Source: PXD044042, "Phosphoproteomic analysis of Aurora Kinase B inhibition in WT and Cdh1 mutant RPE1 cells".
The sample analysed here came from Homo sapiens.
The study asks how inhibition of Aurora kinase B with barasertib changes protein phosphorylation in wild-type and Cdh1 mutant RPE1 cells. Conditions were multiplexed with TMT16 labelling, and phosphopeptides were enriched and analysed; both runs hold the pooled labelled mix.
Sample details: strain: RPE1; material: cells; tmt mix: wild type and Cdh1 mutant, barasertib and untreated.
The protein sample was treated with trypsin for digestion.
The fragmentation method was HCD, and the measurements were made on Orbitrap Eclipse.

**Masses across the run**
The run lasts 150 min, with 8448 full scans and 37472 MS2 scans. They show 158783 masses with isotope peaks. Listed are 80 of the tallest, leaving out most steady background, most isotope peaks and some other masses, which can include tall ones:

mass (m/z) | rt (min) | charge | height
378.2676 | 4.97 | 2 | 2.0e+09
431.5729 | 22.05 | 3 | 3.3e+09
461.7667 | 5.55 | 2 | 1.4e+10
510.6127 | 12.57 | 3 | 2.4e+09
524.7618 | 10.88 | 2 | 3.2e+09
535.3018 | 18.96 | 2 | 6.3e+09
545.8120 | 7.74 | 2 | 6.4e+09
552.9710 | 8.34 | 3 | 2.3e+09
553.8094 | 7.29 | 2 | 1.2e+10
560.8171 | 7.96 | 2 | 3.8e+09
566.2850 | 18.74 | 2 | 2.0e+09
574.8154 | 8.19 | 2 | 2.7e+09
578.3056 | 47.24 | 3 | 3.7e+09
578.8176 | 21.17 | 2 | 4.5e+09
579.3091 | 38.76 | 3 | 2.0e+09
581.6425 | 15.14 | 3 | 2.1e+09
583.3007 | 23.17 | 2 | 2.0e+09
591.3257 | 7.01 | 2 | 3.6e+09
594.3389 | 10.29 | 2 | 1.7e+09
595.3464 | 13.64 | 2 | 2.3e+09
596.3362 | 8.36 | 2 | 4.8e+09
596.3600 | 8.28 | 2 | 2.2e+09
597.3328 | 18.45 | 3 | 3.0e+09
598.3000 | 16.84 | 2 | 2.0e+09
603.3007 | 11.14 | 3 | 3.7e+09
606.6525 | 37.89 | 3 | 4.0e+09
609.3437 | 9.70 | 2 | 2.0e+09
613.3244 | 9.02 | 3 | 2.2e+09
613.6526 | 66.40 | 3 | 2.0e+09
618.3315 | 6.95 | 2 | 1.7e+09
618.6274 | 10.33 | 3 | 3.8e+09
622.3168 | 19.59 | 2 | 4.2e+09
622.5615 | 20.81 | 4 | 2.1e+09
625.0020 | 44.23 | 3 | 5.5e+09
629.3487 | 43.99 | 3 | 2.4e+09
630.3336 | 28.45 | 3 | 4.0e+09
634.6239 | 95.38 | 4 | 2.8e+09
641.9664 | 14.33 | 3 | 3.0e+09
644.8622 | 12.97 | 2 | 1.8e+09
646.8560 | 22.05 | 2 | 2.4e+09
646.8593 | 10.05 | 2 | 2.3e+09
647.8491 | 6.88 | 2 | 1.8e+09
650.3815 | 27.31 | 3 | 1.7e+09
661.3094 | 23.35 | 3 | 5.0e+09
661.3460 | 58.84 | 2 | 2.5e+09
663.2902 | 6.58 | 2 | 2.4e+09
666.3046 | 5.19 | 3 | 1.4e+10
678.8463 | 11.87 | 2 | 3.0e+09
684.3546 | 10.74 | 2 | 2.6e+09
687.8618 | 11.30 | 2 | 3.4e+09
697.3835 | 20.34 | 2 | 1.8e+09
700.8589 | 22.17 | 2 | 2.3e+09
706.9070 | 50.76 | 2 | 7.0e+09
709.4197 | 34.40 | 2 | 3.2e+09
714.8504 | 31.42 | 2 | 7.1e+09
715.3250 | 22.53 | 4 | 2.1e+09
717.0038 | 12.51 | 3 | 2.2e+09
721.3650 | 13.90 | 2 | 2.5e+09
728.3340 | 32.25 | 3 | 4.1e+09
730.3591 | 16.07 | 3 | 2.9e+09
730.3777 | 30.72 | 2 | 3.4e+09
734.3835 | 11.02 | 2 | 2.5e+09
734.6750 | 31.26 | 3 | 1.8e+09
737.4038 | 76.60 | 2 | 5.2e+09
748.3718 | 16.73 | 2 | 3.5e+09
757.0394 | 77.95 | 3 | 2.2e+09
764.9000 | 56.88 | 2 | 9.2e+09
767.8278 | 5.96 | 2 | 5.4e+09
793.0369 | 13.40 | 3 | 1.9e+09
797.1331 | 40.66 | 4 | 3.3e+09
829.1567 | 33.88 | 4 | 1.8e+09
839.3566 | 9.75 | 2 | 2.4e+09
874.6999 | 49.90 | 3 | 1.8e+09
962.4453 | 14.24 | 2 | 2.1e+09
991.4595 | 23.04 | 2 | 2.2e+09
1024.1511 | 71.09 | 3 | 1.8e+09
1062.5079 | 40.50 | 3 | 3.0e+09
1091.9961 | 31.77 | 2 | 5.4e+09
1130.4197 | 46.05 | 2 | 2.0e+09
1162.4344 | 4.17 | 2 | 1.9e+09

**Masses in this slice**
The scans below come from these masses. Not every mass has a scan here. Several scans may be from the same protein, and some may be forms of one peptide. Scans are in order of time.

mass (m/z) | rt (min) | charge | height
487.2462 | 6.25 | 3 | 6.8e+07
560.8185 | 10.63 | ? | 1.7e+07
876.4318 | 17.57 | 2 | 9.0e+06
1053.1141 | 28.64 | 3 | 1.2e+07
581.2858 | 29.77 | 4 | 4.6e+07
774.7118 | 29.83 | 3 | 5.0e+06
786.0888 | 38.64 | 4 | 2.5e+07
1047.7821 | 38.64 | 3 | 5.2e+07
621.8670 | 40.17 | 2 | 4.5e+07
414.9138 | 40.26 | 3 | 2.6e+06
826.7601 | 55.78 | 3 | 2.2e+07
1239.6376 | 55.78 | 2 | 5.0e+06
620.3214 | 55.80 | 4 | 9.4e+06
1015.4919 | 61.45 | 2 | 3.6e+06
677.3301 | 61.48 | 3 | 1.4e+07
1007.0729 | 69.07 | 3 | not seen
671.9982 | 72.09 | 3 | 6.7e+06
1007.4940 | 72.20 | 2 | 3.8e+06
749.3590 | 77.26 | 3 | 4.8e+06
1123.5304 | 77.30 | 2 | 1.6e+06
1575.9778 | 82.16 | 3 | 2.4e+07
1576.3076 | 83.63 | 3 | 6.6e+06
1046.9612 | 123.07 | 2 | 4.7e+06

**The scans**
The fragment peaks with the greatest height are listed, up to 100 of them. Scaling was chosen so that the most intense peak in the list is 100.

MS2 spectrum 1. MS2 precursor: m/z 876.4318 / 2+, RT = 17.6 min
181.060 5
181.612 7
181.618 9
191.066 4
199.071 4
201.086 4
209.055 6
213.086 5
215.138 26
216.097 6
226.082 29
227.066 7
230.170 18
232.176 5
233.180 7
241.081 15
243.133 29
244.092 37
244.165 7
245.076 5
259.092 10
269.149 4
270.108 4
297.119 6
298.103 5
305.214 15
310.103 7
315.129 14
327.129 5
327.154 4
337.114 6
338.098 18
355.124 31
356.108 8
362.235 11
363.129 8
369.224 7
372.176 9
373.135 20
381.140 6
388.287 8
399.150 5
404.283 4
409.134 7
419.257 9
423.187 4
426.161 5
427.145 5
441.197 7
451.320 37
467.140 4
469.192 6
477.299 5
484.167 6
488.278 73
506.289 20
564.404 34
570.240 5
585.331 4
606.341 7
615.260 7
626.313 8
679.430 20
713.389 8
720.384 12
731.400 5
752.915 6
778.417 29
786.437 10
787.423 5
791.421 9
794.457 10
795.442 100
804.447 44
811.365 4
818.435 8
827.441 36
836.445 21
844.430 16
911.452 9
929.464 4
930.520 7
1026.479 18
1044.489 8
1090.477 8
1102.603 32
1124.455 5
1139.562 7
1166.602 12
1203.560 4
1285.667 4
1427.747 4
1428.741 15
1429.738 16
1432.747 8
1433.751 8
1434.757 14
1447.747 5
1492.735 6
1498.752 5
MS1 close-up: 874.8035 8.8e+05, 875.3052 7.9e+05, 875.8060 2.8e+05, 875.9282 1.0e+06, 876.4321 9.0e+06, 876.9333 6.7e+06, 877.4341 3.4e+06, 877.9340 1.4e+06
Peptide: [TMTpro]-GGS[Phospho]PQM[Oxidation]DDIK[TMTpro] (prob. 99%)
Ion assignments:
mz,ion
451.320,y1 +K[TMTpro]
564.404,y2 +I
679.430,y3 +D
794.457,y4 +D
1166.602,y7 +PQM[Oxidation]
362.235,b1 +[TMTpro]-G
419.257,b2 +G
811.365,b5 +S[Phospho]PQ
1102.603,y7-CH4SO
488.278,b3-H3PO4
585.331,b4-H3PO4
713.389,b5-H3PO4
1090.477,b8-H3PO4
1124.455,b8-CH4SO
1203.560,b9-H3PO4
827.441,parent-H3PO4²⁺
844.430,parent-CH4SO²⁺
305.214,intact tag

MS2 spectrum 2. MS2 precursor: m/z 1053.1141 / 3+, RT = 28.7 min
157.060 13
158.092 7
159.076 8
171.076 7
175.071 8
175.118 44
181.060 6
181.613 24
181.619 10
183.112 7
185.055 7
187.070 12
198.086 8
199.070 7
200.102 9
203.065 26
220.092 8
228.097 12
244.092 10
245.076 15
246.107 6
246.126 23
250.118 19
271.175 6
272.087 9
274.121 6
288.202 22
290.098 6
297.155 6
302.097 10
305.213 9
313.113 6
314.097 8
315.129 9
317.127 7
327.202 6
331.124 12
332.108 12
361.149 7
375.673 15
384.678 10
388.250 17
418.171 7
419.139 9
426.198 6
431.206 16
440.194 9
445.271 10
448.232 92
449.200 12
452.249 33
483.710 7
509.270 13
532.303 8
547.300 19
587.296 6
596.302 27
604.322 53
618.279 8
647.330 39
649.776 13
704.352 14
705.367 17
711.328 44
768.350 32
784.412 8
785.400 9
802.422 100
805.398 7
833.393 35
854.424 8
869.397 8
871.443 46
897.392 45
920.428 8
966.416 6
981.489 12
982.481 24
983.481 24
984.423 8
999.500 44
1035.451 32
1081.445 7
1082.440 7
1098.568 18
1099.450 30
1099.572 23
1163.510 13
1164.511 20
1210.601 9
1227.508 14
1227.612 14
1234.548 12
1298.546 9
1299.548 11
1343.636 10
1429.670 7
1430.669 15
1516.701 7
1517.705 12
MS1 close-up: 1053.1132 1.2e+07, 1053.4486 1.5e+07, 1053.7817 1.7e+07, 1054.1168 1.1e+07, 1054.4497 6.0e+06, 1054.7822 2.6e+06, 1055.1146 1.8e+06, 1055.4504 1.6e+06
Peptide: [TMTpro]-M[Oxidation]GSDGESDQASGTSSDEVQS[Phospho]PTGVC[Carbamidomethyl]LR (prob. 99%)
Ion assignments:
mz,ion
175.118,y1 +R
288.202,y2 +L
448.232,y3 +C[Carbamidomethyl]
547.300,y4 +V
604.322,y5 +G
705.367,y6 +T
802.422,y7 +P
452.249,b1 +[TMTpro]-M[Oxidation]
509.270,b2 +G
596.302,b3 +S
711.328,b4 +D
768.350,b5 +G
897.392,b6 +E
984.423,b7 +S
1099.450,b8 +D
1227.508,b9 +Q
1298.546,b10 +A
158.092,y1-NH3
271.175,y2-NH3
431.206,y3-NH3
587.296,y5-NH3
784.412,y7-H2O
785.400,y7-NH3
871.443,y8-H3PO4
999.500,y9-H3PO4
1098.568,y10-H3PO4
1227.612,y11-H3PO4
1429.670,y13-H3PO4
1516.701,y14-H3PO4
445.271,b2-CH4SO
532.303,b3-CH4SO
647.330,b4-CH4SO
704.352,b5-CH4SO
833.393,b6-CH4SO
920.428,b7-CH4SO
966.416,b7-H2O
1035.451,b8-CH4SO
1081.445,b8-H2O
1163.510,b9-CH4SO
1234.548,b10-CH4SO
869.397,a6
157.060,internal-SS-H2O
159.076,internal-AS
175.071,internal-SS
185.055,internal-SD-H2O
187.070,internal-GE
200.102,internal-QA
203.065,internal-SD
228.097,internal-SGT-H2O
244.092,internal-DQ
245.076,internal-DE
246.107,internal-SGT
246.126,internal-C[Carbamidomethyl]L-CO
272.087,internal-SSD-H2O
274.121,internal-C[Carbamidomethyl]L
290.098,internal-SSD
302.097,internal-DGE
313.113,internal-SDQ-H2O
314.097,internal-ESD-H2O
315.129,internal-DQA
317.127,internal-GVC[Carbamidomethyl]
331.124,internal-SDQ
332.108,internal-ESD
418.171,internal-TGVC[Carbamidomethyl]
419.139,internal-SSDE
305.213,intact tag
1082.440,b8-H2O isotope
1099.572,y10-H3PO4 isotope
1299.548,b10 isotope
1517.705,y14-H3PO4 isotope

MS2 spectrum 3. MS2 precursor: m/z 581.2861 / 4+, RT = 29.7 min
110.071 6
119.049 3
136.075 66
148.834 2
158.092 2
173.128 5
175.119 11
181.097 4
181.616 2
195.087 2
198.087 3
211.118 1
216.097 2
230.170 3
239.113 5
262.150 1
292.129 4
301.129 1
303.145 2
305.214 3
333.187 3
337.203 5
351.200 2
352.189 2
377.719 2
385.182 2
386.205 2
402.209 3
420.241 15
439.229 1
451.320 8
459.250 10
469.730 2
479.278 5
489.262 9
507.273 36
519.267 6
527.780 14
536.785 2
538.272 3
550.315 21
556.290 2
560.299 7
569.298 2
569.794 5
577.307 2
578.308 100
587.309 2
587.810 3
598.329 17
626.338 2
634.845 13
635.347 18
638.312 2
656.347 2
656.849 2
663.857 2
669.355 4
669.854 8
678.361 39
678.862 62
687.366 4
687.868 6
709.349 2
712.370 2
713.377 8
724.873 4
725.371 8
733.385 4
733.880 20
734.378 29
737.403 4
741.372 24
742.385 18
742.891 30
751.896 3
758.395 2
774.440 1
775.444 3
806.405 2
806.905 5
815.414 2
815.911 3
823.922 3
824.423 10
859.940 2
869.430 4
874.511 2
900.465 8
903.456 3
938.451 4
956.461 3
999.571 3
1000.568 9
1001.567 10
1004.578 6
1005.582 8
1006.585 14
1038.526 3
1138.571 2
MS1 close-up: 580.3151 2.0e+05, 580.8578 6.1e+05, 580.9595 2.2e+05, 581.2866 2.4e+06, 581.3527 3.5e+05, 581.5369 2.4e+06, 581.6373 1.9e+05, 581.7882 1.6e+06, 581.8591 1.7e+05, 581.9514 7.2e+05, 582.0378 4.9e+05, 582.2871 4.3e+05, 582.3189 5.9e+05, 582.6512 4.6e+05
Peptide: [TMTpro]-DSAYQSITHYRPVS[Phospho]ASR (prob. 99%)
Ion assignments:
mz,ion
175.119,y1 +R
262.150,y2 +S
333.187,y3 +A
420.241,b1 +[TMTpro]-D
507.273,b2 +S
578.308,b3 +A
741.372,b4 +Y
869.430,b5 +Q
956.461,b6 +S
158.092,y1-NH3
402.209,y4-H3PO4
598.329,y6-H3PO4
377.719,y7-H3PO4²⁺
459.250,y8-H3PO4²⁺
527.780,y9-H3PO4²⁺
634.845,y11-H3PO4²⁺
678.361,y12-H3PO4²⁺
742.385,y13-H3PO4²⁺
823.922,y14-H3PO4²⁺
489.262,b2-H2O
560.299,b3-H2O
938.451,b6-H2O
903.456,b13-NH3²⁺
479.278,a2
550.315,a3
713.377,a4
198.087,internal-QS-H2O
211.118,internal-TH-CO
216.097,internal-QS
239.113,internal-TH
292.129,internal-YQ
301.129,internal-HY
439.229,internal-SITH
110.071,imm. H
136.075,imm. Y
305.214,intact tag
635.347,y11-H3PO4²⁺ isotope
678.862,y12-H3PO4²⁺ isotope
742.891,y13-H3PO4²⁺ isotope

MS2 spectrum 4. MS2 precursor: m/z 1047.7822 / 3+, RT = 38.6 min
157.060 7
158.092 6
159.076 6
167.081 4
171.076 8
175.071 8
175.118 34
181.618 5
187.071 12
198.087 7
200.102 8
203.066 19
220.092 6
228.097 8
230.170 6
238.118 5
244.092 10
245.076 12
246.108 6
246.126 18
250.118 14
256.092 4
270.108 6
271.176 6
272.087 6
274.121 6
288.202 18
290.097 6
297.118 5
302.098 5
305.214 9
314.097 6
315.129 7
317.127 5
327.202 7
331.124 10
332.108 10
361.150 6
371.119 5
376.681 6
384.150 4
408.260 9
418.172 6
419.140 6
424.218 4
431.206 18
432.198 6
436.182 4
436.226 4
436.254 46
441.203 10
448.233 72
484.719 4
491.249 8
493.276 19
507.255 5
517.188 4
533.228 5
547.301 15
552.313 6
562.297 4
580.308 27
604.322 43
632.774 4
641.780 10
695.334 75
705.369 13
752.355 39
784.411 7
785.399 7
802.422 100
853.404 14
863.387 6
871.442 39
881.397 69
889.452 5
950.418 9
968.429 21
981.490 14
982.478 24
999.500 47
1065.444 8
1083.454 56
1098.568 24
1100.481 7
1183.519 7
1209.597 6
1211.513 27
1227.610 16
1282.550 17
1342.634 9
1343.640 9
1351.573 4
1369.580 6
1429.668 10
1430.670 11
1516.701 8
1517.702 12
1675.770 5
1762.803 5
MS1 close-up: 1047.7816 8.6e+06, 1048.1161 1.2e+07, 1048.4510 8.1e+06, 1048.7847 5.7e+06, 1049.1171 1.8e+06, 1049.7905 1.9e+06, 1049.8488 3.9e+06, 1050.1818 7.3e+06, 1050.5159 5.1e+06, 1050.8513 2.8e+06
Relative to scan 2, the neutral mass is about 16.00 Da lighter. Shared peaks include scan 2's y1, y2, y3, y4, y5, y6 and y7. Moved by the same mass: that scan's b1 to 436.254, b2 to 493.276, b3 to 580.308, b4 to 695.334, b5 to 752.355.
Peptide: [TMTpro]-MGSDGESDQASGTSSDEVQS[Phospho]PTGVC[Carbamidomethyl]LR (prob. 99%)
Ion assignments:
mz,ion
175.118,y1 +R
288.202,y2 +L
448.233,y3 +C[Carbamidomethyl]
547.301,y4 +V
604.322,y5 +G
705.369,y6 +T
802.422,y7 +P
436.254,b1 +[TMTpro]-M
493.276,b2 +G
580.308,b3 +S
695.334,b4 +D
752.355,b5 +G
881.397,b6 +E
968.429,b7 +S
1083.454,b8 +D
1211.513,b9 +Q
1282.550,b10 +A
1369.580,b11 +S
158.092,y1-NH3
271.176,y2-NH3
431.206,y3-NH3
784.411,y7-H2O
785.399,y7-NH3
871.442,y8-H3PO4
436.226,y8-H3PO4²⁺
999.500,y9-H3PO4
1098.568,y10-H3PO4
1227.610,y11-H3PO4
1342.634,y12-H3PO4
1429.668,y13-H3PO4
1516.701,y14-H3PO4
562.297,b3-H2O
863.387,b6-H2O
950.418,b7-H2O
1065.444,b8-H2O
1351.573,b11-H2O
408.260,a1
552.313,a3
853.404,a6
1183.519,a9
157.060,internal-SS-H2O
159.076,internal-AS
175.071,internal-SS
187.071,internal-GE
200.102,internal-QA
203.066,internal-SD
228.097,internal-SGT-H2O
244.092,internal-DQ
245.076,internal-DE
246.108,internal-SGT
246.126,internal-C[Carbamidomethyl]L-CO
272.087,internal-SSD-H2O
274.121,internal-C[Carbamidomethyl]L
290.097,internal-SSD
302.098,internal-DGE
314.097,internal-ESD-H2O
315.129,internal-DQA
317.127,internal-GVC[Carbamidomethyl]
331.124,internal-SDQ
332.108,internal-ESD
418.172,internal-TGVC[Carbamidomethyl]
419.140,internal-SSDE
305.214,intact tag
1343.640,y12-H3PO4 isotope
1430.670,y13-H3PO4 isotope
1517.702,y14-H3PO4 isotope

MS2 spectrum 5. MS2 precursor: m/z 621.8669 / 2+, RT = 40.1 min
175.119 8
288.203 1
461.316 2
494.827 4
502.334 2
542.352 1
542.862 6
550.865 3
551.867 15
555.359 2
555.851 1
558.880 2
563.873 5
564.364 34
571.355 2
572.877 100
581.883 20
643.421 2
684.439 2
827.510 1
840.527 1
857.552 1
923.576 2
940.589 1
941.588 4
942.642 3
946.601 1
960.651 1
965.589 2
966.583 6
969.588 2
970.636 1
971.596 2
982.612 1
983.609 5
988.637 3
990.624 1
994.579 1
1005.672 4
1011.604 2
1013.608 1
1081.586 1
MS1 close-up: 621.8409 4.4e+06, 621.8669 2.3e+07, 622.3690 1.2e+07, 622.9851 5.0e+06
Peptide: [TMTpro]-RLS[Phospho]LTLR (prob. 98%)
Ion assignments:
mz,ion
175.119,y1 +R
288.203,y2 +L
502.334,y4 +LT
461.316,b1 +[TMTpro]-R
571.355,y5-H3PO4
684.439,y6-H3PO4
643.421,b3-H3PO4
857.552,b5-H3PO4
970.636,b6-H3PO4
572.877,parent-H3PO4²⁺

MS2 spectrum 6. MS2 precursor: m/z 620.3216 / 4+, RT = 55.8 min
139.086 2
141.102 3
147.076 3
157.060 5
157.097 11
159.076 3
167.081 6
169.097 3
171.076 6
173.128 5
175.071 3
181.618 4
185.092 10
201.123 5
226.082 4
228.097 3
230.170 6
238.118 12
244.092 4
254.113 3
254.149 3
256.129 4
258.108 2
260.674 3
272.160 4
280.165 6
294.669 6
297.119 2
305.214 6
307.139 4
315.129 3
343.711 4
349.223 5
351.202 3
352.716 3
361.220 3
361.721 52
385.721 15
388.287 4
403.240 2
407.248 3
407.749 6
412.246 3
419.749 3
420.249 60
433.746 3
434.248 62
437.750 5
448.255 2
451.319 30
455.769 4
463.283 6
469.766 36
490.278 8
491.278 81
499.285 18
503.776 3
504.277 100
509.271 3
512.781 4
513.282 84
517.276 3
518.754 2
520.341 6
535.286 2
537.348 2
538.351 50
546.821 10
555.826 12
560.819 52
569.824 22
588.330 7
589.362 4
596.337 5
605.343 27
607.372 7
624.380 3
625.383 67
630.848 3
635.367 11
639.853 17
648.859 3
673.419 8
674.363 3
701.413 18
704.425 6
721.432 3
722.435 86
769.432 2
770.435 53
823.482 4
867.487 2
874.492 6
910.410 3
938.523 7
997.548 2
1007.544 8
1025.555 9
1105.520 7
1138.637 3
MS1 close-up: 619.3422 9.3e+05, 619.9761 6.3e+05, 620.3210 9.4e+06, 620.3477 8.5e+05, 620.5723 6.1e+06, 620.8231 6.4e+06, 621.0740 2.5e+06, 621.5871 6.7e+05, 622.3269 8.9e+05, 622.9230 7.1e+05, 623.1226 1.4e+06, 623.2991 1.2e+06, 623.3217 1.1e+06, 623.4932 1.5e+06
Peptide: [TMTpro]-DAPIS[Phospho]PASIASSSSTPSSK[TMTpro] (prob. 99%)
Ion assignments:
mz,ion
451.319,y1 +K[TMTpro]
538.351,y2 +S
625.383,y3 +S
722.435,y4 +P
361.721,y4²⁺
823.482,y5 +T
412.246,y5²⁺
997.548,y7 +SS
491.278,b2 +[TMTpro]-DA
588.330,b3 +P
701.413,b4 +I
520.341,y2-H2O
260.674,y2-H2O²⁺
607.372,y3-H2O
704.425,y4-H2O
352.716,y4-H2O²⁺
403.240,y5-H2O²⁺
770.435,b5-H3PO4
867.487,b6-H3PO4
938.523,b7-H3PO4
1025.555,b8-H3PO4
1105.520,b8-H2O
1138.637,b9-H3PO4
463.283,a2
673.419,a4
141.102,internal-AP-CO
147.076,internal-SS-CO
157.060,internal-SS-H2O
157.097,internal-PS-CO
159.076,internal-AS
167.081,internal-PS-H2O
169.097,internal-AP
173.128,internal-SI-CO
175.071,internal-SS
185.092,internal-PS
201.123,internal-SI
238.118,internal-PAS-H2O
254.149,internal-ASI-H2O
256.129,internal-PAS
272.160,internal-ASI
305.214,intact tag

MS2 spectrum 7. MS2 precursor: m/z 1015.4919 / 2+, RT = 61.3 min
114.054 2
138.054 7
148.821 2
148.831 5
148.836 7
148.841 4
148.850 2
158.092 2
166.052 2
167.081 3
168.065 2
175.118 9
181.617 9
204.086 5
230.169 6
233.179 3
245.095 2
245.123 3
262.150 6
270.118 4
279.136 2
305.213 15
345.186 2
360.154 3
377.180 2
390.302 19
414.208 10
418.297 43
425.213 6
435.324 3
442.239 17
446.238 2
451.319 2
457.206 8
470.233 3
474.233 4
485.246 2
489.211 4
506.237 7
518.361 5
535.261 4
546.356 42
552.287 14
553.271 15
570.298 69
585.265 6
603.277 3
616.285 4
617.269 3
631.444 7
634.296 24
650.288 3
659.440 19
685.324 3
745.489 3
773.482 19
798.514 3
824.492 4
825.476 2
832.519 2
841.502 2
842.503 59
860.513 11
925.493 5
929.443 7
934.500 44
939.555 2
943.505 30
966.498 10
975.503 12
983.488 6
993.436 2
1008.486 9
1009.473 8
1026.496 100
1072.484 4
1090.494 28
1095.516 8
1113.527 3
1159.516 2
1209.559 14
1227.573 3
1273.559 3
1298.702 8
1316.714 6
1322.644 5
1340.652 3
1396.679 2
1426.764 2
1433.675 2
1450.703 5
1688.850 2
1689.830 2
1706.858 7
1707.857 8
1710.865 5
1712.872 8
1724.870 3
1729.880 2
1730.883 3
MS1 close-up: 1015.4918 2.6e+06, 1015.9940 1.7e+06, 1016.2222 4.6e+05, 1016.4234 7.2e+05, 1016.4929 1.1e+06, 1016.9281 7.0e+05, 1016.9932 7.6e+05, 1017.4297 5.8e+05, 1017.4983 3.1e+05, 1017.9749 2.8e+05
Peptide: [TMTpro]-LQINS[Phospho]PPFDQPM[Oxidation]SR (prob. 99%)
Ion assignments:
mz,ion
175.118,y1 +R
262.150,y2 +S
506.237,y4 +PM[Oxidation]
634.296,y5 +Q
993.436,y8 +PFD
1090.494,y9 +P
418.297,b1 +[TMTpro]-L
546.356,b2 +Q
659.440,b3 +I
773.482,b4 +N
1396.679,b9
158.092,y1-NH3
245.123,y2-NH3
345.186,y3-CH4SO
442.239,y4-CH4SO
489.211,y4-NH3
570.298,y5-CH4SO
616.285,y5-H2O
617.269,y5-NH3
685.324,y6-CH4SO
929.443,y8-CH4SO
1026.496,y9-CH4SO
1072.484,y9-H2O
1159.516,y10-H3PO4
1273.559,y11-H3PO4
842.503,b5-H3PO4
939.555,b6-H3PO4
1298.702,b9-H3PO4
1426.764,b10-H3PO4
390.302,a1
518.361,a2
631.444,a3
745.489,a4
966.498,parent-H3PO4²⁺
983.488,parent-CH4SO²⁺
360.154,internal-PFD
457.206,internal-PPFD
585.265,internal-PPFDQ
305.213,intact tag

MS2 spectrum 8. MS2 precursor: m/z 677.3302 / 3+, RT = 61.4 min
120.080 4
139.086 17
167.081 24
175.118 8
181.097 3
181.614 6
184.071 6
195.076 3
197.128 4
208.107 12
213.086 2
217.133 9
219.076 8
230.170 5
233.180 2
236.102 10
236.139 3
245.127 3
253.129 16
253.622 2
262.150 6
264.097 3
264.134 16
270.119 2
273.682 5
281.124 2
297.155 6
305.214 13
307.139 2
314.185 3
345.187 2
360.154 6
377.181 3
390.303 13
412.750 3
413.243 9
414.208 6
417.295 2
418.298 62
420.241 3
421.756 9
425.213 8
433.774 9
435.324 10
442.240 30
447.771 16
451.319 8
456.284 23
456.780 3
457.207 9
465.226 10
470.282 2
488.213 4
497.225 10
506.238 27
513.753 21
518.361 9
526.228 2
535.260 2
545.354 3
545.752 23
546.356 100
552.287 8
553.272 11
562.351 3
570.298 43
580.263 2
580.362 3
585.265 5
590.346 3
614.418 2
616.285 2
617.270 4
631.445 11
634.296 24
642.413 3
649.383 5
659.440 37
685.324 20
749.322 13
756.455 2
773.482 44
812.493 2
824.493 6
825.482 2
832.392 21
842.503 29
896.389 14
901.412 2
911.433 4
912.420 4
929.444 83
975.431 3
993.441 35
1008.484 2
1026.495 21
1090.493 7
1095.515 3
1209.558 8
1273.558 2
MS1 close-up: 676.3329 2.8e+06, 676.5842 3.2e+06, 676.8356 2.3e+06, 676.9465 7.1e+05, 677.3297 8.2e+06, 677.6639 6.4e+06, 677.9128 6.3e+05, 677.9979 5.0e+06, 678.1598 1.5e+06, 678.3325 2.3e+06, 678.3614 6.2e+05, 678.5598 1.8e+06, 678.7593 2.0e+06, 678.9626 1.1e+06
The same neutral mass as scan 7, in a different charge state and at about the same time. The peaks in common include that scan's b3, b4, y1, y2, y4, y5, y8 and y9.
Peptide: [TMTpro]-LQINS[Phospho]PPFDQPM[Oxidation]SR (prob. 99%)
Ion assignments:
mz,ion
175.118,y1 +R
262.150,y2 +S
506.238,y4 +PM[Oxidation]
253.622,y4²⁺
634.296,y5 +Q
749.322,y6 +D
896.389,y7 +F
993.441,y8 +P
497.225,y8²⁺
1090.493,y9 +P
545.752,y9²⁺
418.298,b1 +[TMTpro]-L
546.356,b2 +Q
659.440,b3 +I
773.482,b4 +N
245.127,y2-NH3
345.187,y3-CH4SO
442.240,y4-CH4SO
570.298,y5-CH4SO
616.285,y5-H2O
617.270,y5-NH3
685.324,y6-CH4SO
832.392,y7-CH4SO
929.444,y8-CH4SO
975.431,y8-H2O
465.226,y8-CH4SO²⁺
1026.495,y9-CH4SO
513.753,y9-CH4SO²⁺
580.263,y10-H3PO4²⁺
1273.558,y11-H3PO4
642.413,b3-NH3
756.455,b4-NH3
842.503,b5-H3PO4
390.303,a1
518.361,a2
631.445,a3
360.154,internal-PFD
457.207,internal-PPFD
488.213,internal-PFDQ
585.265,internal-PPFDQ
120.080,imm. F
305.214,intact tag

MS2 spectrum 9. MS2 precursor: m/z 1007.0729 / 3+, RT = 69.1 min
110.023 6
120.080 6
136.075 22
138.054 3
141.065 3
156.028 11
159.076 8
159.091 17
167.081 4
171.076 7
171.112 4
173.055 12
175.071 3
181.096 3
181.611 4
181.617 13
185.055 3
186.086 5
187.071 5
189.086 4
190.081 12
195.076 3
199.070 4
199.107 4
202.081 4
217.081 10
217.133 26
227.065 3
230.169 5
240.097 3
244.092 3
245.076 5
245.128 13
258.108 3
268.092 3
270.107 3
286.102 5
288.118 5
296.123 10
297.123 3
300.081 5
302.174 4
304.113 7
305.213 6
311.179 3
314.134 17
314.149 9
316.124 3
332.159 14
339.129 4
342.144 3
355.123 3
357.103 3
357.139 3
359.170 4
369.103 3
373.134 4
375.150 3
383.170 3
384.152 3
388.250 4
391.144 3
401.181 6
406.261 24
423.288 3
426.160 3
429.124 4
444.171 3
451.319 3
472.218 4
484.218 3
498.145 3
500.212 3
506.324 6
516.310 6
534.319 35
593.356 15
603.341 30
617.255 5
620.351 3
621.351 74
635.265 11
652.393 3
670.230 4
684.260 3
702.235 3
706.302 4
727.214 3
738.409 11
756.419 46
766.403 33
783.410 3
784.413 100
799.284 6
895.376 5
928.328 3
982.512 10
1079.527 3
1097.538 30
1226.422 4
Peptide: [TMTpro]-TQSYPTDWSDDES[Phospho]NNPFSSTDANG (prob. 45%); alternatively [TMTpro]-TQSYPTDWS[Phospho]DDESNNPFSSTDANG (prob. 40%)
The fragments leave the site open.
Ion assignments (first sequence):
mz,ion
190.081,y2 +NG
895.376,y9
406.261,b1 +[TMTpro]-T
534.319,b2 +Q
621.351,b3 +S
784.413,b4 +Y
982.512,b6 +PT
1097.538,b7 +D
173.055,y2-NH3
244.092,y3-NH3
516.310,b2-H2O
603.341,b3-H2O
766.403,b4-H2O
1079.527,b7-H2O
506.324,a2
593.356,a3
756.419,a4
159.076,internal-DA-CO
171.076,internal-ST-H2O
171.112,internal-PT-CO
175.071,internal-SS
181.096,internal-PT-H2O
186.086,internal-AN
187.071,internal-DA
189.086,internal-ST
199.070,internal-TD-H2O
199.107,internal-PT
217.081,internal-TD
217.133,internal-PF-CO
227.065,internal-DE-H2O
245.076,internal-DE
245.128,internal-PF
270.107,internal-TDA-H2O
286.102,internal-STD-H2O
288.118,internal-TDA
296.123,internal-PTD-H2O
304.113,internal-STD
314.134,internal-PTD
314.149,internal-PFS-H2O
332.159,internal-PFS
359.170,internal-NPF
375.150,internal-STDA
391.144,internal-SSTD
500.212,internal-PTDW
635.265,internal-PFSSTD
120.080,imm. F
136.075,imm. Y
159.091,imm. W
305.213,intact tag

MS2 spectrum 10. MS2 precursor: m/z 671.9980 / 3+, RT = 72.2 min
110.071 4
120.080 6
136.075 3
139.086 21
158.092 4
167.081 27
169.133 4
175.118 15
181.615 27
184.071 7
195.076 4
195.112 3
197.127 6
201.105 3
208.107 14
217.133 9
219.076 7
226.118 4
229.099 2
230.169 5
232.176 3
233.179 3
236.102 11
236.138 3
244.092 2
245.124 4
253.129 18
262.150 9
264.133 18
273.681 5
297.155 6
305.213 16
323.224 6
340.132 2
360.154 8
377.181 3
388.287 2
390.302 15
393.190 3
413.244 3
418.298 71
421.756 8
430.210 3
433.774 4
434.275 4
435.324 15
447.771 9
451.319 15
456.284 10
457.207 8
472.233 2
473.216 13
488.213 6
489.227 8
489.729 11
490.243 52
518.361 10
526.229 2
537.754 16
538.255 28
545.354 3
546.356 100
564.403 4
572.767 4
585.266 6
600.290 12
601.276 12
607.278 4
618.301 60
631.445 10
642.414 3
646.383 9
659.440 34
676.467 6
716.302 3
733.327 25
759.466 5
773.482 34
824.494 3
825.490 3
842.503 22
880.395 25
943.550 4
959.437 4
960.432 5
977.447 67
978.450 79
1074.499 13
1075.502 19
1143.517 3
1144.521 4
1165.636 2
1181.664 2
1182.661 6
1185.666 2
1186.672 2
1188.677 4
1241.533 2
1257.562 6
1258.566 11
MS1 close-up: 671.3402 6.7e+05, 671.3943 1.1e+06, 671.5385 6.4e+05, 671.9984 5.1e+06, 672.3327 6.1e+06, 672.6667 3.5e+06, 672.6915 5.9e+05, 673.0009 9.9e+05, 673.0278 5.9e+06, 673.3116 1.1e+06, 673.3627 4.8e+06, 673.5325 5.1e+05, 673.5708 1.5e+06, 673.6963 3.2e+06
Against scan 8, this peptide measures about 16.00 Da lighter. Recurring here: that scan's b1, b2, b3, b4, y1 and y2. Moved by the same mass: that scan's y4 to 490.243, y5 to 618.301, y6 to 733.327, y7 to 880.395, y8 to 977.447.
Peptide: [TMTpro]-LQINS[Phospho]PPFDQPMSR (prob. 99%)
Ion assignments:
mz,ion
175.118,y1 +R
262.150,y2 +S
393.190,y3 +M
490.243,y4 +P
618.301,y5 +Q
733.327,y6 +D
880.395,y7 +F
977.447,y8 +P
489.227,y8²⁺
1074.499,y9 +P
537.754,y9²⁺
418.298,b1 +[TMTpro]-L
546.356,b2 +Q
659.440,b3 +I
773.482,b4 +N
158.092,y1-NH3
245.124,y2-NH3
472.233,y4-H2O
473.216,y4-NH3
600.290,y5-H2O
601.276,y5-NH3
716.302,y6-NH3
959.437,y8-H2O
1143.517,y10-H3PO4
1257.562,y11-H3PO4
642.414,b3-NH3
842.503,b5-H3PO4
390.302,a1
518.361,a2
631.445,a3
195.112,internal-PP
201.105,internal-PM-CO
226.118,internal-QP
229.099,internal-PM
244.092,internal-DQ
360.154,internal-PFD
457.207,internal-PPFD
488.213,internal-PFDQ
585.266,internal-PPFDQ
120.080,imm. F
305.213,intact tag
978.450,y8 isotope

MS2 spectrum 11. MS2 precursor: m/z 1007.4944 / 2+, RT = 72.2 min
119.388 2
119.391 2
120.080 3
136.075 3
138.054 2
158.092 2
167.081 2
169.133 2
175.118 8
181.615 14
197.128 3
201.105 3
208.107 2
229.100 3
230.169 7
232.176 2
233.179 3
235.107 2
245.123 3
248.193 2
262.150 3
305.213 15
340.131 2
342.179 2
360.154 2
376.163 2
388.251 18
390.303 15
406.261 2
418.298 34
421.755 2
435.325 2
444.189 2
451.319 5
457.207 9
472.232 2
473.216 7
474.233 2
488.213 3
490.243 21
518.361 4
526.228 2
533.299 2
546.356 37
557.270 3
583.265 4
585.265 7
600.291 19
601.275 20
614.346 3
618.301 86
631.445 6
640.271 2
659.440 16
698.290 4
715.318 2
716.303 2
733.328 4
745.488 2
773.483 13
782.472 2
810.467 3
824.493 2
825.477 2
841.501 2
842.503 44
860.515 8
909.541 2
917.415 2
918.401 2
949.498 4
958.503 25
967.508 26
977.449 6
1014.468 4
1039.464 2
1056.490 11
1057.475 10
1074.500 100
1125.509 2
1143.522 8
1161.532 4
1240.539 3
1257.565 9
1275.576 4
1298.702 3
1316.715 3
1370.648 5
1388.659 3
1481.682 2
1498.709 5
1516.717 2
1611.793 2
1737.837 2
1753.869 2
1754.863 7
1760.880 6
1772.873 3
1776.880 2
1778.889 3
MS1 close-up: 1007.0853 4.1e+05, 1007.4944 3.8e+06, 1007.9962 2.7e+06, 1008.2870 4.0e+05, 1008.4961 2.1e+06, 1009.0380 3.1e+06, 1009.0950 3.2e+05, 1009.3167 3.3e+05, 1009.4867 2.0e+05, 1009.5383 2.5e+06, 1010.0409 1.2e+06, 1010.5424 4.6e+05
The same neutral mass as scan 10, in a different charge state and at about the same time. Shared peaks include that scan's b4, y1, y2, y4, y5, y6, y8 and y9.
Peptide: [TMTpro]-LQINS[Phospho]PPFDQPMSR (prob. 99%)
Ion assignments:
mz,ion
175.118,y1 +R
262.150,y2 +S
490.243,y4 +PM
618.301,y5 +Q
733.328,y6 +D
977.449,y8 +PF
1074.500,y9 +P
418.298,b1 +[TMTpro]-L
546.356,b2 +Q
659.440,b3 +I
773.483,b4 +N
158.092,y1-NH3
245.123,y2-NH3
376.163,y3-NH3
472.232,y4-H2O
473.216,y4-NH3
600.291,y5-H2O
601.275,y5-NH3
715.318,y6-H2O
716.303,y6-NH3
1056.490,y9-H2O
1057.475,y9-NH3
1143.522,y10-H3PO4
1257.565,y11-H3PO4
1370.648,y12-H3PO4
1498.709,y13-H3PO4
842.503,b5-H3PO4
1298.702,b9-H3PO4
390.303,a1
518.361,a2
631.445,a3
745.488,a4
958.503,parent-H3PO4²⁺
201.105,internal-PM-CO
229.100,internal-PM
342.179,internal-PPF
360.154,internal-PFD
444.189,internal-QPMS
457.207,internal-PPFD
488.213,internal-PFDQ
585.265,internal-PPFDQ
120.080,imm. F
305.213,intact tag

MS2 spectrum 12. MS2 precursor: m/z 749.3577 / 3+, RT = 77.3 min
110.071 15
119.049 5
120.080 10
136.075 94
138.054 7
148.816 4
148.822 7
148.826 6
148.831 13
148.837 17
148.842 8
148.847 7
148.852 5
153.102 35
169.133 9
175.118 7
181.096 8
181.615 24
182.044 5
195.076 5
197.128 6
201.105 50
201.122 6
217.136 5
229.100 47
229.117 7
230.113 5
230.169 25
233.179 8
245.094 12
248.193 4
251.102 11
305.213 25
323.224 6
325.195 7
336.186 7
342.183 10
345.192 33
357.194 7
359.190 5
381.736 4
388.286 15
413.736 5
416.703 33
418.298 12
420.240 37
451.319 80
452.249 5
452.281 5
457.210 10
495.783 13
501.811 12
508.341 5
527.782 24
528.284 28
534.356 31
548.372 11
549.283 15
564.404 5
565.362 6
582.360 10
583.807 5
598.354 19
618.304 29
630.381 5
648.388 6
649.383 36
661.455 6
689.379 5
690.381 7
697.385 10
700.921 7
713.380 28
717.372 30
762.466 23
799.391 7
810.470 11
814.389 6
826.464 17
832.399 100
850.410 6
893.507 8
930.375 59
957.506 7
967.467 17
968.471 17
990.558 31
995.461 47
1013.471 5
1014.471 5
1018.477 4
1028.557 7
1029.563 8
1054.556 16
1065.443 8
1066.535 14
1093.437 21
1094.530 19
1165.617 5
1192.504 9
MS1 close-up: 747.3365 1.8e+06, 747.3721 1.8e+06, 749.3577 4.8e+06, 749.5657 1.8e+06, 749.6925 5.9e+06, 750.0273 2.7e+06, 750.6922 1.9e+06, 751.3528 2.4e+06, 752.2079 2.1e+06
Peptide: [TMTpro]-DES[Phospho]VDYVPMLDM[Oxidation]K[TMTpro] (prob. 99%)
Ion assignments:
mz,ion
451.319,y1 +K[TMTpro]
598.354,y2 +M[Oxidation]
713.380,y3 +D
357.194,y3²⁺
826.464,y4 +L
413.736,y4²⁺
957.506,y5 +M
1054.556,y6 +P
527.782,y6²⁺
420.240,b1 +[TMTpro]-D
549.283,b2 +E
930.375,b5 +S[Phospho]VD
1093.437,b6 +Y
1192.504,b7 +V
534.356,y2-CH4SO
649.383,y3-CH4SO
325.195,y3-CH4SO²⁺
762.466,y4-CH4SO
381.736,y4-CH4SO²⁺
893.507,y5-CH4SO
990.558,y6-CH4SO
495.783,y6-CH4SO²⁺
618.304,b3-H3PO4
717.372,b4-H3PO4
832.399,b5-H3PO4
995.461,b6-H3PO4
1094.530,b7-H3PO4
1065.443,a6
169.133,internal-VP-CO
197.128,internal-VP
201.105,internal-PM-CO
201.122,internal-LD-CO
229.100,internal-PM
229.117,internal-LD
342.183,internal-PML
457.210,internal-PMLD
136.075,imm. Y
305.213,intact tag
528.284,y6²⁺ isotope

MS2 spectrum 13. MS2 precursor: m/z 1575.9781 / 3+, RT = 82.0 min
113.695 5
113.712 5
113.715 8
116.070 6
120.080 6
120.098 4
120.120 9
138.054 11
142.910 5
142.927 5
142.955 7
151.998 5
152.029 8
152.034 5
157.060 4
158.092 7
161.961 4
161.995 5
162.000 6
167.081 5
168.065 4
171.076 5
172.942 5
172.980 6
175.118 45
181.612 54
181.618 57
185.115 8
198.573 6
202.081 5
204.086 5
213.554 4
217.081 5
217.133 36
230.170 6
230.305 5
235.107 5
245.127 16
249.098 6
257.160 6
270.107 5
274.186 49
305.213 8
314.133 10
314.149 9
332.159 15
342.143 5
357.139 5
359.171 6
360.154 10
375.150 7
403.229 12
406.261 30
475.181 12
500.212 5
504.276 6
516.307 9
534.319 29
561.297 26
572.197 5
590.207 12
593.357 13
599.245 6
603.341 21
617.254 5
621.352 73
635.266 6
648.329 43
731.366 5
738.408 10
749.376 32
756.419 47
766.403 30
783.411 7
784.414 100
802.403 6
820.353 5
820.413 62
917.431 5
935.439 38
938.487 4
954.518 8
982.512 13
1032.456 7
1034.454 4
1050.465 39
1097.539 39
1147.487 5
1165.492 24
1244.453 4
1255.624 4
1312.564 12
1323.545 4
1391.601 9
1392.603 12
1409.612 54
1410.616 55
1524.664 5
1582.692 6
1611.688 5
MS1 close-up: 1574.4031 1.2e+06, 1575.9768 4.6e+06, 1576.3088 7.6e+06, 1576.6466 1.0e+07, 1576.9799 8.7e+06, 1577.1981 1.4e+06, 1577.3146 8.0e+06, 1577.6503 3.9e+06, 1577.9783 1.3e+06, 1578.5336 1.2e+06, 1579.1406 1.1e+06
Peptide: [TMTpro]-TQSYPTDWS[Phospho]DDESNNPFSSTDANGDSNPFDDDATSGTEVR (prob. 70%); alternatively [TMTpro]-TQSYPTDWSDDES[Phospho]NNPFSSTDANGDSNPFDDDATSGTEVR (prob. 5%); alternatively [TMTpro]-TQSYPTDWSDDESNNPFSSTDANGDS[Phospho]NPFDDDATSGTEVR (prob. 5%)
The fragments leave the site open.
Ion assignments (first sequence):
mz,ion
175.118,y1 +R
274.186,y2 +V
403.229,y3 +E
504.276,y4 +T
561.297,y5 +G
648.329,y6 +S
749.376,y7 +T
820.413,y8 +A
935.439,y9 +D
1050.465,y10 +D
1165.492,y11 +D
1312.564,y12 +F
1409.612,y13 +P
406.261,b1 +[TMTpro]-T
534.319,b2 +Q
621.352,b3 +S
784.414,b4 +Y
982.512,b6 +PT
1097.539,b7 +D
158.092,y1-NH3
257.160,y2-NH3
731.366,y7-H2O
802.403,y8-H2O
917.431,y9-H2O
1032.456,y10-H2O
1147.487,y11-H2O
1391.601,y13-H2O
516.307,b2-H2O
603.341,b3-H2O
766.403,b4-H2O
1582.692,b11-H3PO4
593.357,a3
756.419,a4
954.518,a6
202.081,internal-SN
217.081,internal-TD
217.133,internal-PF-CO
235.107,internal-FS
245.127,internal-PF
314.133,internal-PTD
314.149,internal-PFS-H2O
332.159,internal-PFS
359.171,internal-NPF
360.154,internal-PFD
375.150,internal-STDA
475.181,internal-PFDD
500.212,internal-PTDW
590.207,internal-PFDDD
635.266,internal-PFSSTD
120.080,imm. F
305.213,intact tag
1392.603,y13-H2O isotope
1410.616,y13 isotope

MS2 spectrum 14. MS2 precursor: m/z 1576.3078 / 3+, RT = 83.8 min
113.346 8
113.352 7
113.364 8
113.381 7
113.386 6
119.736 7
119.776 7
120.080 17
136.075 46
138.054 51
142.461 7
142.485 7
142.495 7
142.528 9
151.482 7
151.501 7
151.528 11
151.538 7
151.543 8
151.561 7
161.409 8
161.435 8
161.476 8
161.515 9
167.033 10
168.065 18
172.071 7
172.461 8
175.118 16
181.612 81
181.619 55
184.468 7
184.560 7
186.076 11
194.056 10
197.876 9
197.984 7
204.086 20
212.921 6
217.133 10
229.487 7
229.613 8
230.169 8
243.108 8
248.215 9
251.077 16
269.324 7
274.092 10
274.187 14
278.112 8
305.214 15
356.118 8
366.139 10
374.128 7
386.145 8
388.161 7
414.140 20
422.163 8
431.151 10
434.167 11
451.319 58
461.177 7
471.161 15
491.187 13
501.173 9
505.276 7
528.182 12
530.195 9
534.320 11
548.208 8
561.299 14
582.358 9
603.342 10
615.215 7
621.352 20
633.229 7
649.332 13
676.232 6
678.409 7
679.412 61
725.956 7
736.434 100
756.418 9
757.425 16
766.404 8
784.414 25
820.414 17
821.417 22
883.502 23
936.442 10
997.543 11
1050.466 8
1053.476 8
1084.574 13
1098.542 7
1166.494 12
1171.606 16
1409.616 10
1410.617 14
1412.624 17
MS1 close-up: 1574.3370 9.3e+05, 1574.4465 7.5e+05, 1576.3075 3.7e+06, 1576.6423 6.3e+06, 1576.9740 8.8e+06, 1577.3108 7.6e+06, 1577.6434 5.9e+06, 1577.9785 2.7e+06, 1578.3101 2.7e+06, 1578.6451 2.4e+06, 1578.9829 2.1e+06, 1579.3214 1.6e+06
Peptide: [TMTpro]-TQSYPT[Phospho]DWSDDESNNPFSSTDANGDSNPFDDDATSGTEVR via the M+1 peak (prob. 20%); alternatively [TMTpro]-TQSYPT[Phospho]DWSDDESNNPFSSTDAN[Deamidated]GDSNPFDDDATSGTEVR (prob. 15%); alternatively [TMTpro]-TQSYPT[Phospho]DWSDDESN[Deamidated]NPFSSTDANGDSNPFDDDATSGTEVR (prob. 5%)
The 1 Da shift has two readings: isotope or deamidation.
Ion assignments (first sequence):
mz,ion
175.118,y1 +R
274.187,y2 +V
561.299,y5 +GTE
820.414,y8 +ATS
1050.466,y10 +DD
1409.616,y13 +PFD
534.320,b2 +[TMTpro]-TQ
621.352,b3 +S
784.414,b4 +Y
603.342,b3-H2O
766.404,b4-H2O
756.418,a4
120.080,imm. F
136.075,imm. Y
305.214,intact tag
757.425,a4 isotope
821.417,y8 isotope
1410.617,y13 isotope

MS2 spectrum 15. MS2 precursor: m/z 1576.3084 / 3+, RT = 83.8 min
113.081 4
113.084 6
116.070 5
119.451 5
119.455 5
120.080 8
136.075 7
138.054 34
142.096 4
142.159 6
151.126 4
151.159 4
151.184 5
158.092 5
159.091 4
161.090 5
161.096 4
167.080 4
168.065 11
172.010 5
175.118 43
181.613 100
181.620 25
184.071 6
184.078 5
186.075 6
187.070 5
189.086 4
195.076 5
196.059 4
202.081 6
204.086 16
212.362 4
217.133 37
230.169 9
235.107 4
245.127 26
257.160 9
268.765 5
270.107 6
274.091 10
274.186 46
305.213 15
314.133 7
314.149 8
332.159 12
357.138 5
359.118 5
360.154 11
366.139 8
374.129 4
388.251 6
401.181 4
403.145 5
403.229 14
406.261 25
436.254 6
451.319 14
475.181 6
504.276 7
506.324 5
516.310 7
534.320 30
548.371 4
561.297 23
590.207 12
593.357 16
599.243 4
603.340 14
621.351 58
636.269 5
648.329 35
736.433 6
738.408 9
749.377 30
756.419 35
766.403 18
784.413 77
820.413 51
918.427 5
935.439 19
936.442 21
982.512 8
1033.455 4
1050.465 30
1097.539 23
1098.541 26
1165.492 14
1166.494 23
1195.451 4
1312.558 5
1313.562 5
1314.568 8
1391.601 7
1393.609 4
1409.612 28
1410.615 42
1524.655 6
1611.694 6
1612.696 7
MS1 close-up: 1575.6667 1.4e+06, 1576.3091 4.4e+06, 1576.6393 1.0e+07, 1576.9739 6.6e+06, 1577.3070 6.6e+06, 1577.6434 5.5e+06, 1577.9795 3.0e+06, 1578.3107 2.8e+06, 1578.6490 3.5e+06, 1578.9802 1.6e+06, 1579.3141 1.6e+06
Peptide: [TMTpro]-TQSYPTDWS[Phospho]DDESNNPFSSTDANGDSNPFDDDATSGTEVR via the M+1 peak (prob. 25%); alternatively [TMTpro]-TQSYPTDWSDDESNNPFSSTDANGDS[Phospho]NPFDDDATSGTEVR via the M+1 peak (prob. 15%); alternatively [TMTpro]-TQSYPTDWS[Phospho]DDESNNPFSSTDANGDSN[Deamidated]PFDDDATSGTEVR (prob. 10%); alternatively [TMTpro]-TQSYPTDWS[Phospho]DDESNNPFSSTDAN[Deamidated]GDSNPFDDDATSGTEVR (prob. 10%)
Ion assignments (first sequence):
mz,ion
175.118,y1 +R
274.186,y2 +V
403.229,y3 +E
504.276,y4 +T
561.297,y5 +G
648.329,y6 +S
749.377,y7 +T
820.413,y8 +A
935.439,y9 +D
1050.465,y10 +D
1165.492,y11 +D
1312.558,y12 +F
1409.612,y13 +P
406.261,b1 +[TMTpro]-T
534.320,b2 +Q
621.351,b3 +S
784.413,b4 +Y
982.512,b6 +PT
1097.539,b7 +D
158.092,y1-NH3
257.160,y2-NH3
1391.601,y13-H2O
516.310,b2-H2O
603.340,b3-H2O
766.403,b4-H2O
506.324,a2
593.357,a3
756.419,a4
161.090,internal-ST-CO
184.071,internal-SN-H2O
187.070,internal-DA
189.086,internal-ST
202.081,internal-SN
217.133,internal-PF-CO
235.107,internal-FS
245.127,internal-PF
314.133,internal-PTD
314.149,internal-PFS-H2O
332.159,internal-PFS
360.154,internal-PFD
374.129,internal-NGDS
403.145,internal-DDAT
475.181,internal-PFDD
590.207,internal-PFDDD
120.080,imm. F
136.075,imm. Y
159.091,imm. W
305.213,intact tag
936.442,y9 isotope
1098.541,b7 isotope
1166.494,y11 isotope
1313.562,y12 isotope
1314.568,y12 2nd isotope
1410.615,y13 isotope

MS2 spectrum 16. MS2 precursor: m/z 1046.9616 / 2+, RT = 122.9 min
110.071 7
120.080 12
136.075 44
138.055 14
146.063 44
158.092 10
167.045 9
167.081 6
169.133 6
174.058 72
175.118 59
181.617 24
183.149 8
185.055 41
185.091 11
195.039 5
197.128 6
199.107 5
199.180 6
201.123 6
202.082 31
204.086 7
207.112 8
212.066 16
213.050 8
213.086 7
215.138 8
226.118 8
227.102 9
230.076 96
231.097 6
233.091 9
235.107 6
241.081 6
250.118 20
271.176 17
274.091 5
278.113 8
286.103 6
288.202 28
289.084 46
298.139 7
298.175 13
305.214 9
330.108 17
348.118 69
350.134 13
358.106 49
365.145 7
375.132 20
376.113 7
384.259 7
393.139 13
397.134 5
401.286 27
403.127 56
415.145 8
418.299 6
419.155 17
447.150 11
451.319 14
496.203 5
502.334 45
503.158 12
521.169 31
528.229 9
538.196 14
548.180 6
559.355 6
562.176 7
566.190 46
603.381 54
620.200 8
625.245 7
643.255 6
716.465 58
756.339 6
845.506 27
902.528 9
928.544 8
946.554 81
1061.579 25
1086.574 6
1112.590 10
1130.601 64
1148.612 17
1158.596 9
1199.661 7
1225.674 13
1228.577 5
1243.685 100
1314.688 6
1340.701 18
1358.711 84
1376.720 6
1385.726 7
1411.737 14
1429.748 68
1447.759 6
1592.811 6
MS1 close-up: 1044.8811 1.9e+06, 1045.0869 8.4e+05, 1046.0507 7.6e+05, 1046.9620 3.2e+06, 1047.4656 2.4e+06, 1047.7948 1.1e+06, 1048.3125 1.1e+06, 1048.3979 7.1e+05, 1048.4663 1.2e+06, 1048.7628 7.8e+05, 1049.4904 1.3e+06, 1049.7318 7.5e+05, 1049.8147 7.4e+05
Peptide: [Acetyl]-MDNYADLS[Phospho]DTELTTLLR (prob. 99%)
Ion assignments:
mz,ion
175.118,y1 +R
288.202,y2 +L
401.286,y3 +L
502.334,y4 +T
603.381,y5 +T
716.465,y6 +L
845.506,y7 +E
946.554,y8 +T
1061.579,y9 +D
1228.577,y10 +S[Phospho]
174.058,b1 +[Acetyl]-M
289.084,b2 +D
403.127,b3 +N
566.190,b4 +Y
158.092,y1-NH3
271.176,y2-NH3
384.259,y3-NH3
928.544,y8-H2O
1130.601,y10-H3PO4
1243.685,y11-H3PO4
1358.711,y12-H3PO4
1429.748,y13-H3PO4
1592.811,y14-H3PO4
548.180,b4-H2O
620.200,b5-NH3
146.063,a1
375.132,a3
538.196,a4
197.128,internal-LT-H2O
202.082,internal-DN-CO
207.112,internal-YA-CO
213.086,internal-TE-H2O
215.138,internal-LT
230.076,internal-DN
231.097,internal-TE
235.107,internal-YA
250.118,internal-NY-CO
278.113,internal-NY
350.134,internal-YAD
393.139,internal-DNY
136.075,imm. Y

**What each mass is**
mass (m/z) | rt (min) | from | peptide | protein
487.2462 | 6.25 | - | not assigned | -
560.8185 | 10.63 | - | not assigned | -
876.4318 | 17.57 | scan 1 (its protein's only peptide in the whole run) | [TMTpro]-GGS[Phospho]PQM[Oxidation]DDIK[TMTpro] | EIF2B5 (rests on one peptide)
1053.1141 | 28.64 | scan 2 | [TMTpro]-M[Oxidation]GSDGESDQASGTSSDEVQS[Phospho]PTGVC[Carbamidomethyl]LR | CDK17
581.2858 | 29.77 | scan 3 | [TMTpro]-DSAYQSITHYRPVS[Phospho]ASR | EMD
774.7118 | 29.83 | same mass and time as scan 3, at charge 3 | [TMTpro]-DSAYQSITHYRPVS[Phospho]ASR | EMD
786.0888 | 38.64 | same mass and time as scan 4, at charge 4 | [TMTpro]-MGSDGESDQASGTSSDEVQS[Phospho]PTGVC[Carbamidomethyl]LR | CDK17
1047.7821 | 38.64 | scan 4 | [TMTpro]-MGSDGESDQASGTSSDEVQS[Phospho]PTGVC[Carbamidomethyl]LR | CDK17
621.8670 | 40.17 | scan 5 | [TMTpro]-RLS[Phospho]LTLR | CDK17
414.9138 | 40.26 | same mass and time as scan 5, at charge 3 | [TMTpro]-RLS[Phospho]LTLR | CDK17
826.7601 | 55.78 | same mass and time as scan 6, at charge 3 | [TMTpro]-DAPIS[Phospho]PASIASSSSTPSSK[TMTpro] | TLE4
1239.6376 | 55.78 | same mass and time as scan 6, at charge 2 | [TMTpro]-DAPIS[Phospho]PASIASSSSTPSSK[TMTpro] | TLE4
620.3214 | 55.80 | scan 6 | [TMTpro]-DAPIS[Phospho]PASIASSSSTPSSK[TMTpro] | TLE4
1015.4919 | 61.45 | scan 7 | [TMTpro]-LQINS[Phospho]PPFDQPM[Oxidation]SR | CDK17
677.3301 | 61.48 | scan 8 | [TMTpro]-LQINS[Phospho]PPFDQPM[Oxidation]SR | CDK17
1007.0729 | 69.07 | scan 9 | [TMTpro]-TQSYPTDWSDDES[Phospho]NNPFSSTDANG (site uncertain) | PACSIN2
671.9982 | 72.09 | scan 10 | [TMTpro]-LQINS[Phospho]PPFDQPMSR | CDK17
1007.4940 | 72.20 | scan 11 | [TMTpro]-LQINS[Phospho]PPFDQPMSR | CDK17
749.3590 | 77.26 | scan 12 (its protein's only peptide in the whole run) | [TMTpro]-DES[Phospho]VDYVPMLDM[Oxidation]K[TMTpro] | PDGFRB (rests on one peptide)
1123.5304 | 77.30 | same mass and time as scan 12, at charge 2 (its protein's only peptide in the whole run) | [TMTpro]-DES[Phospho]VDYVPMLDM[Oxidation]K[TMTpro] | PDGFRB (rests on one peptide)
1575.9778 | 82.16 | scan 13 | [TMTpro]-TQSYPTDWS[Phospho]DDESNNPFSSTDANGDSNPFDDDATSGTEVR (site uncertain) | PACSIN2
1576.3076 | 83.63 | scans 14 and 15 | [TMTpro]-TQSYPTDWS[Phospho]DDESNNPFSSTDANGDSNPFDDDATSGTEVR via the M+1 peak (only a guess) | PACSIN2, if the peptide is right
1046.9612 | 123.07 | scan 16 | [Acetyl]-MDNYADLS[Phospho]DTELTTLLR | EMD

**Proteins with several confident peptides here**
- Scans 2, 4, 5, 7, 8, 10 and 11: 3 peptides of Cyclin-dependent kinase 17 (CDK17, Q00537). These scans cover residues 7-13, 103-129 and 161-174 of its 523 residues.
- Scans 3 and 16: 2 peptides of Emerin (EMD, P50402). These scans cover residues 1-17 and 158-174 of its 254 residues.
- Scans 9 and 13: 2 peptides of Protein kinase C and casein kinase substrate in neurons protein 2 (PACSIN2, Q9UNF0). These scans cover residues 391-430 of its 486 residues. Scans 14 and 15 may belong here too.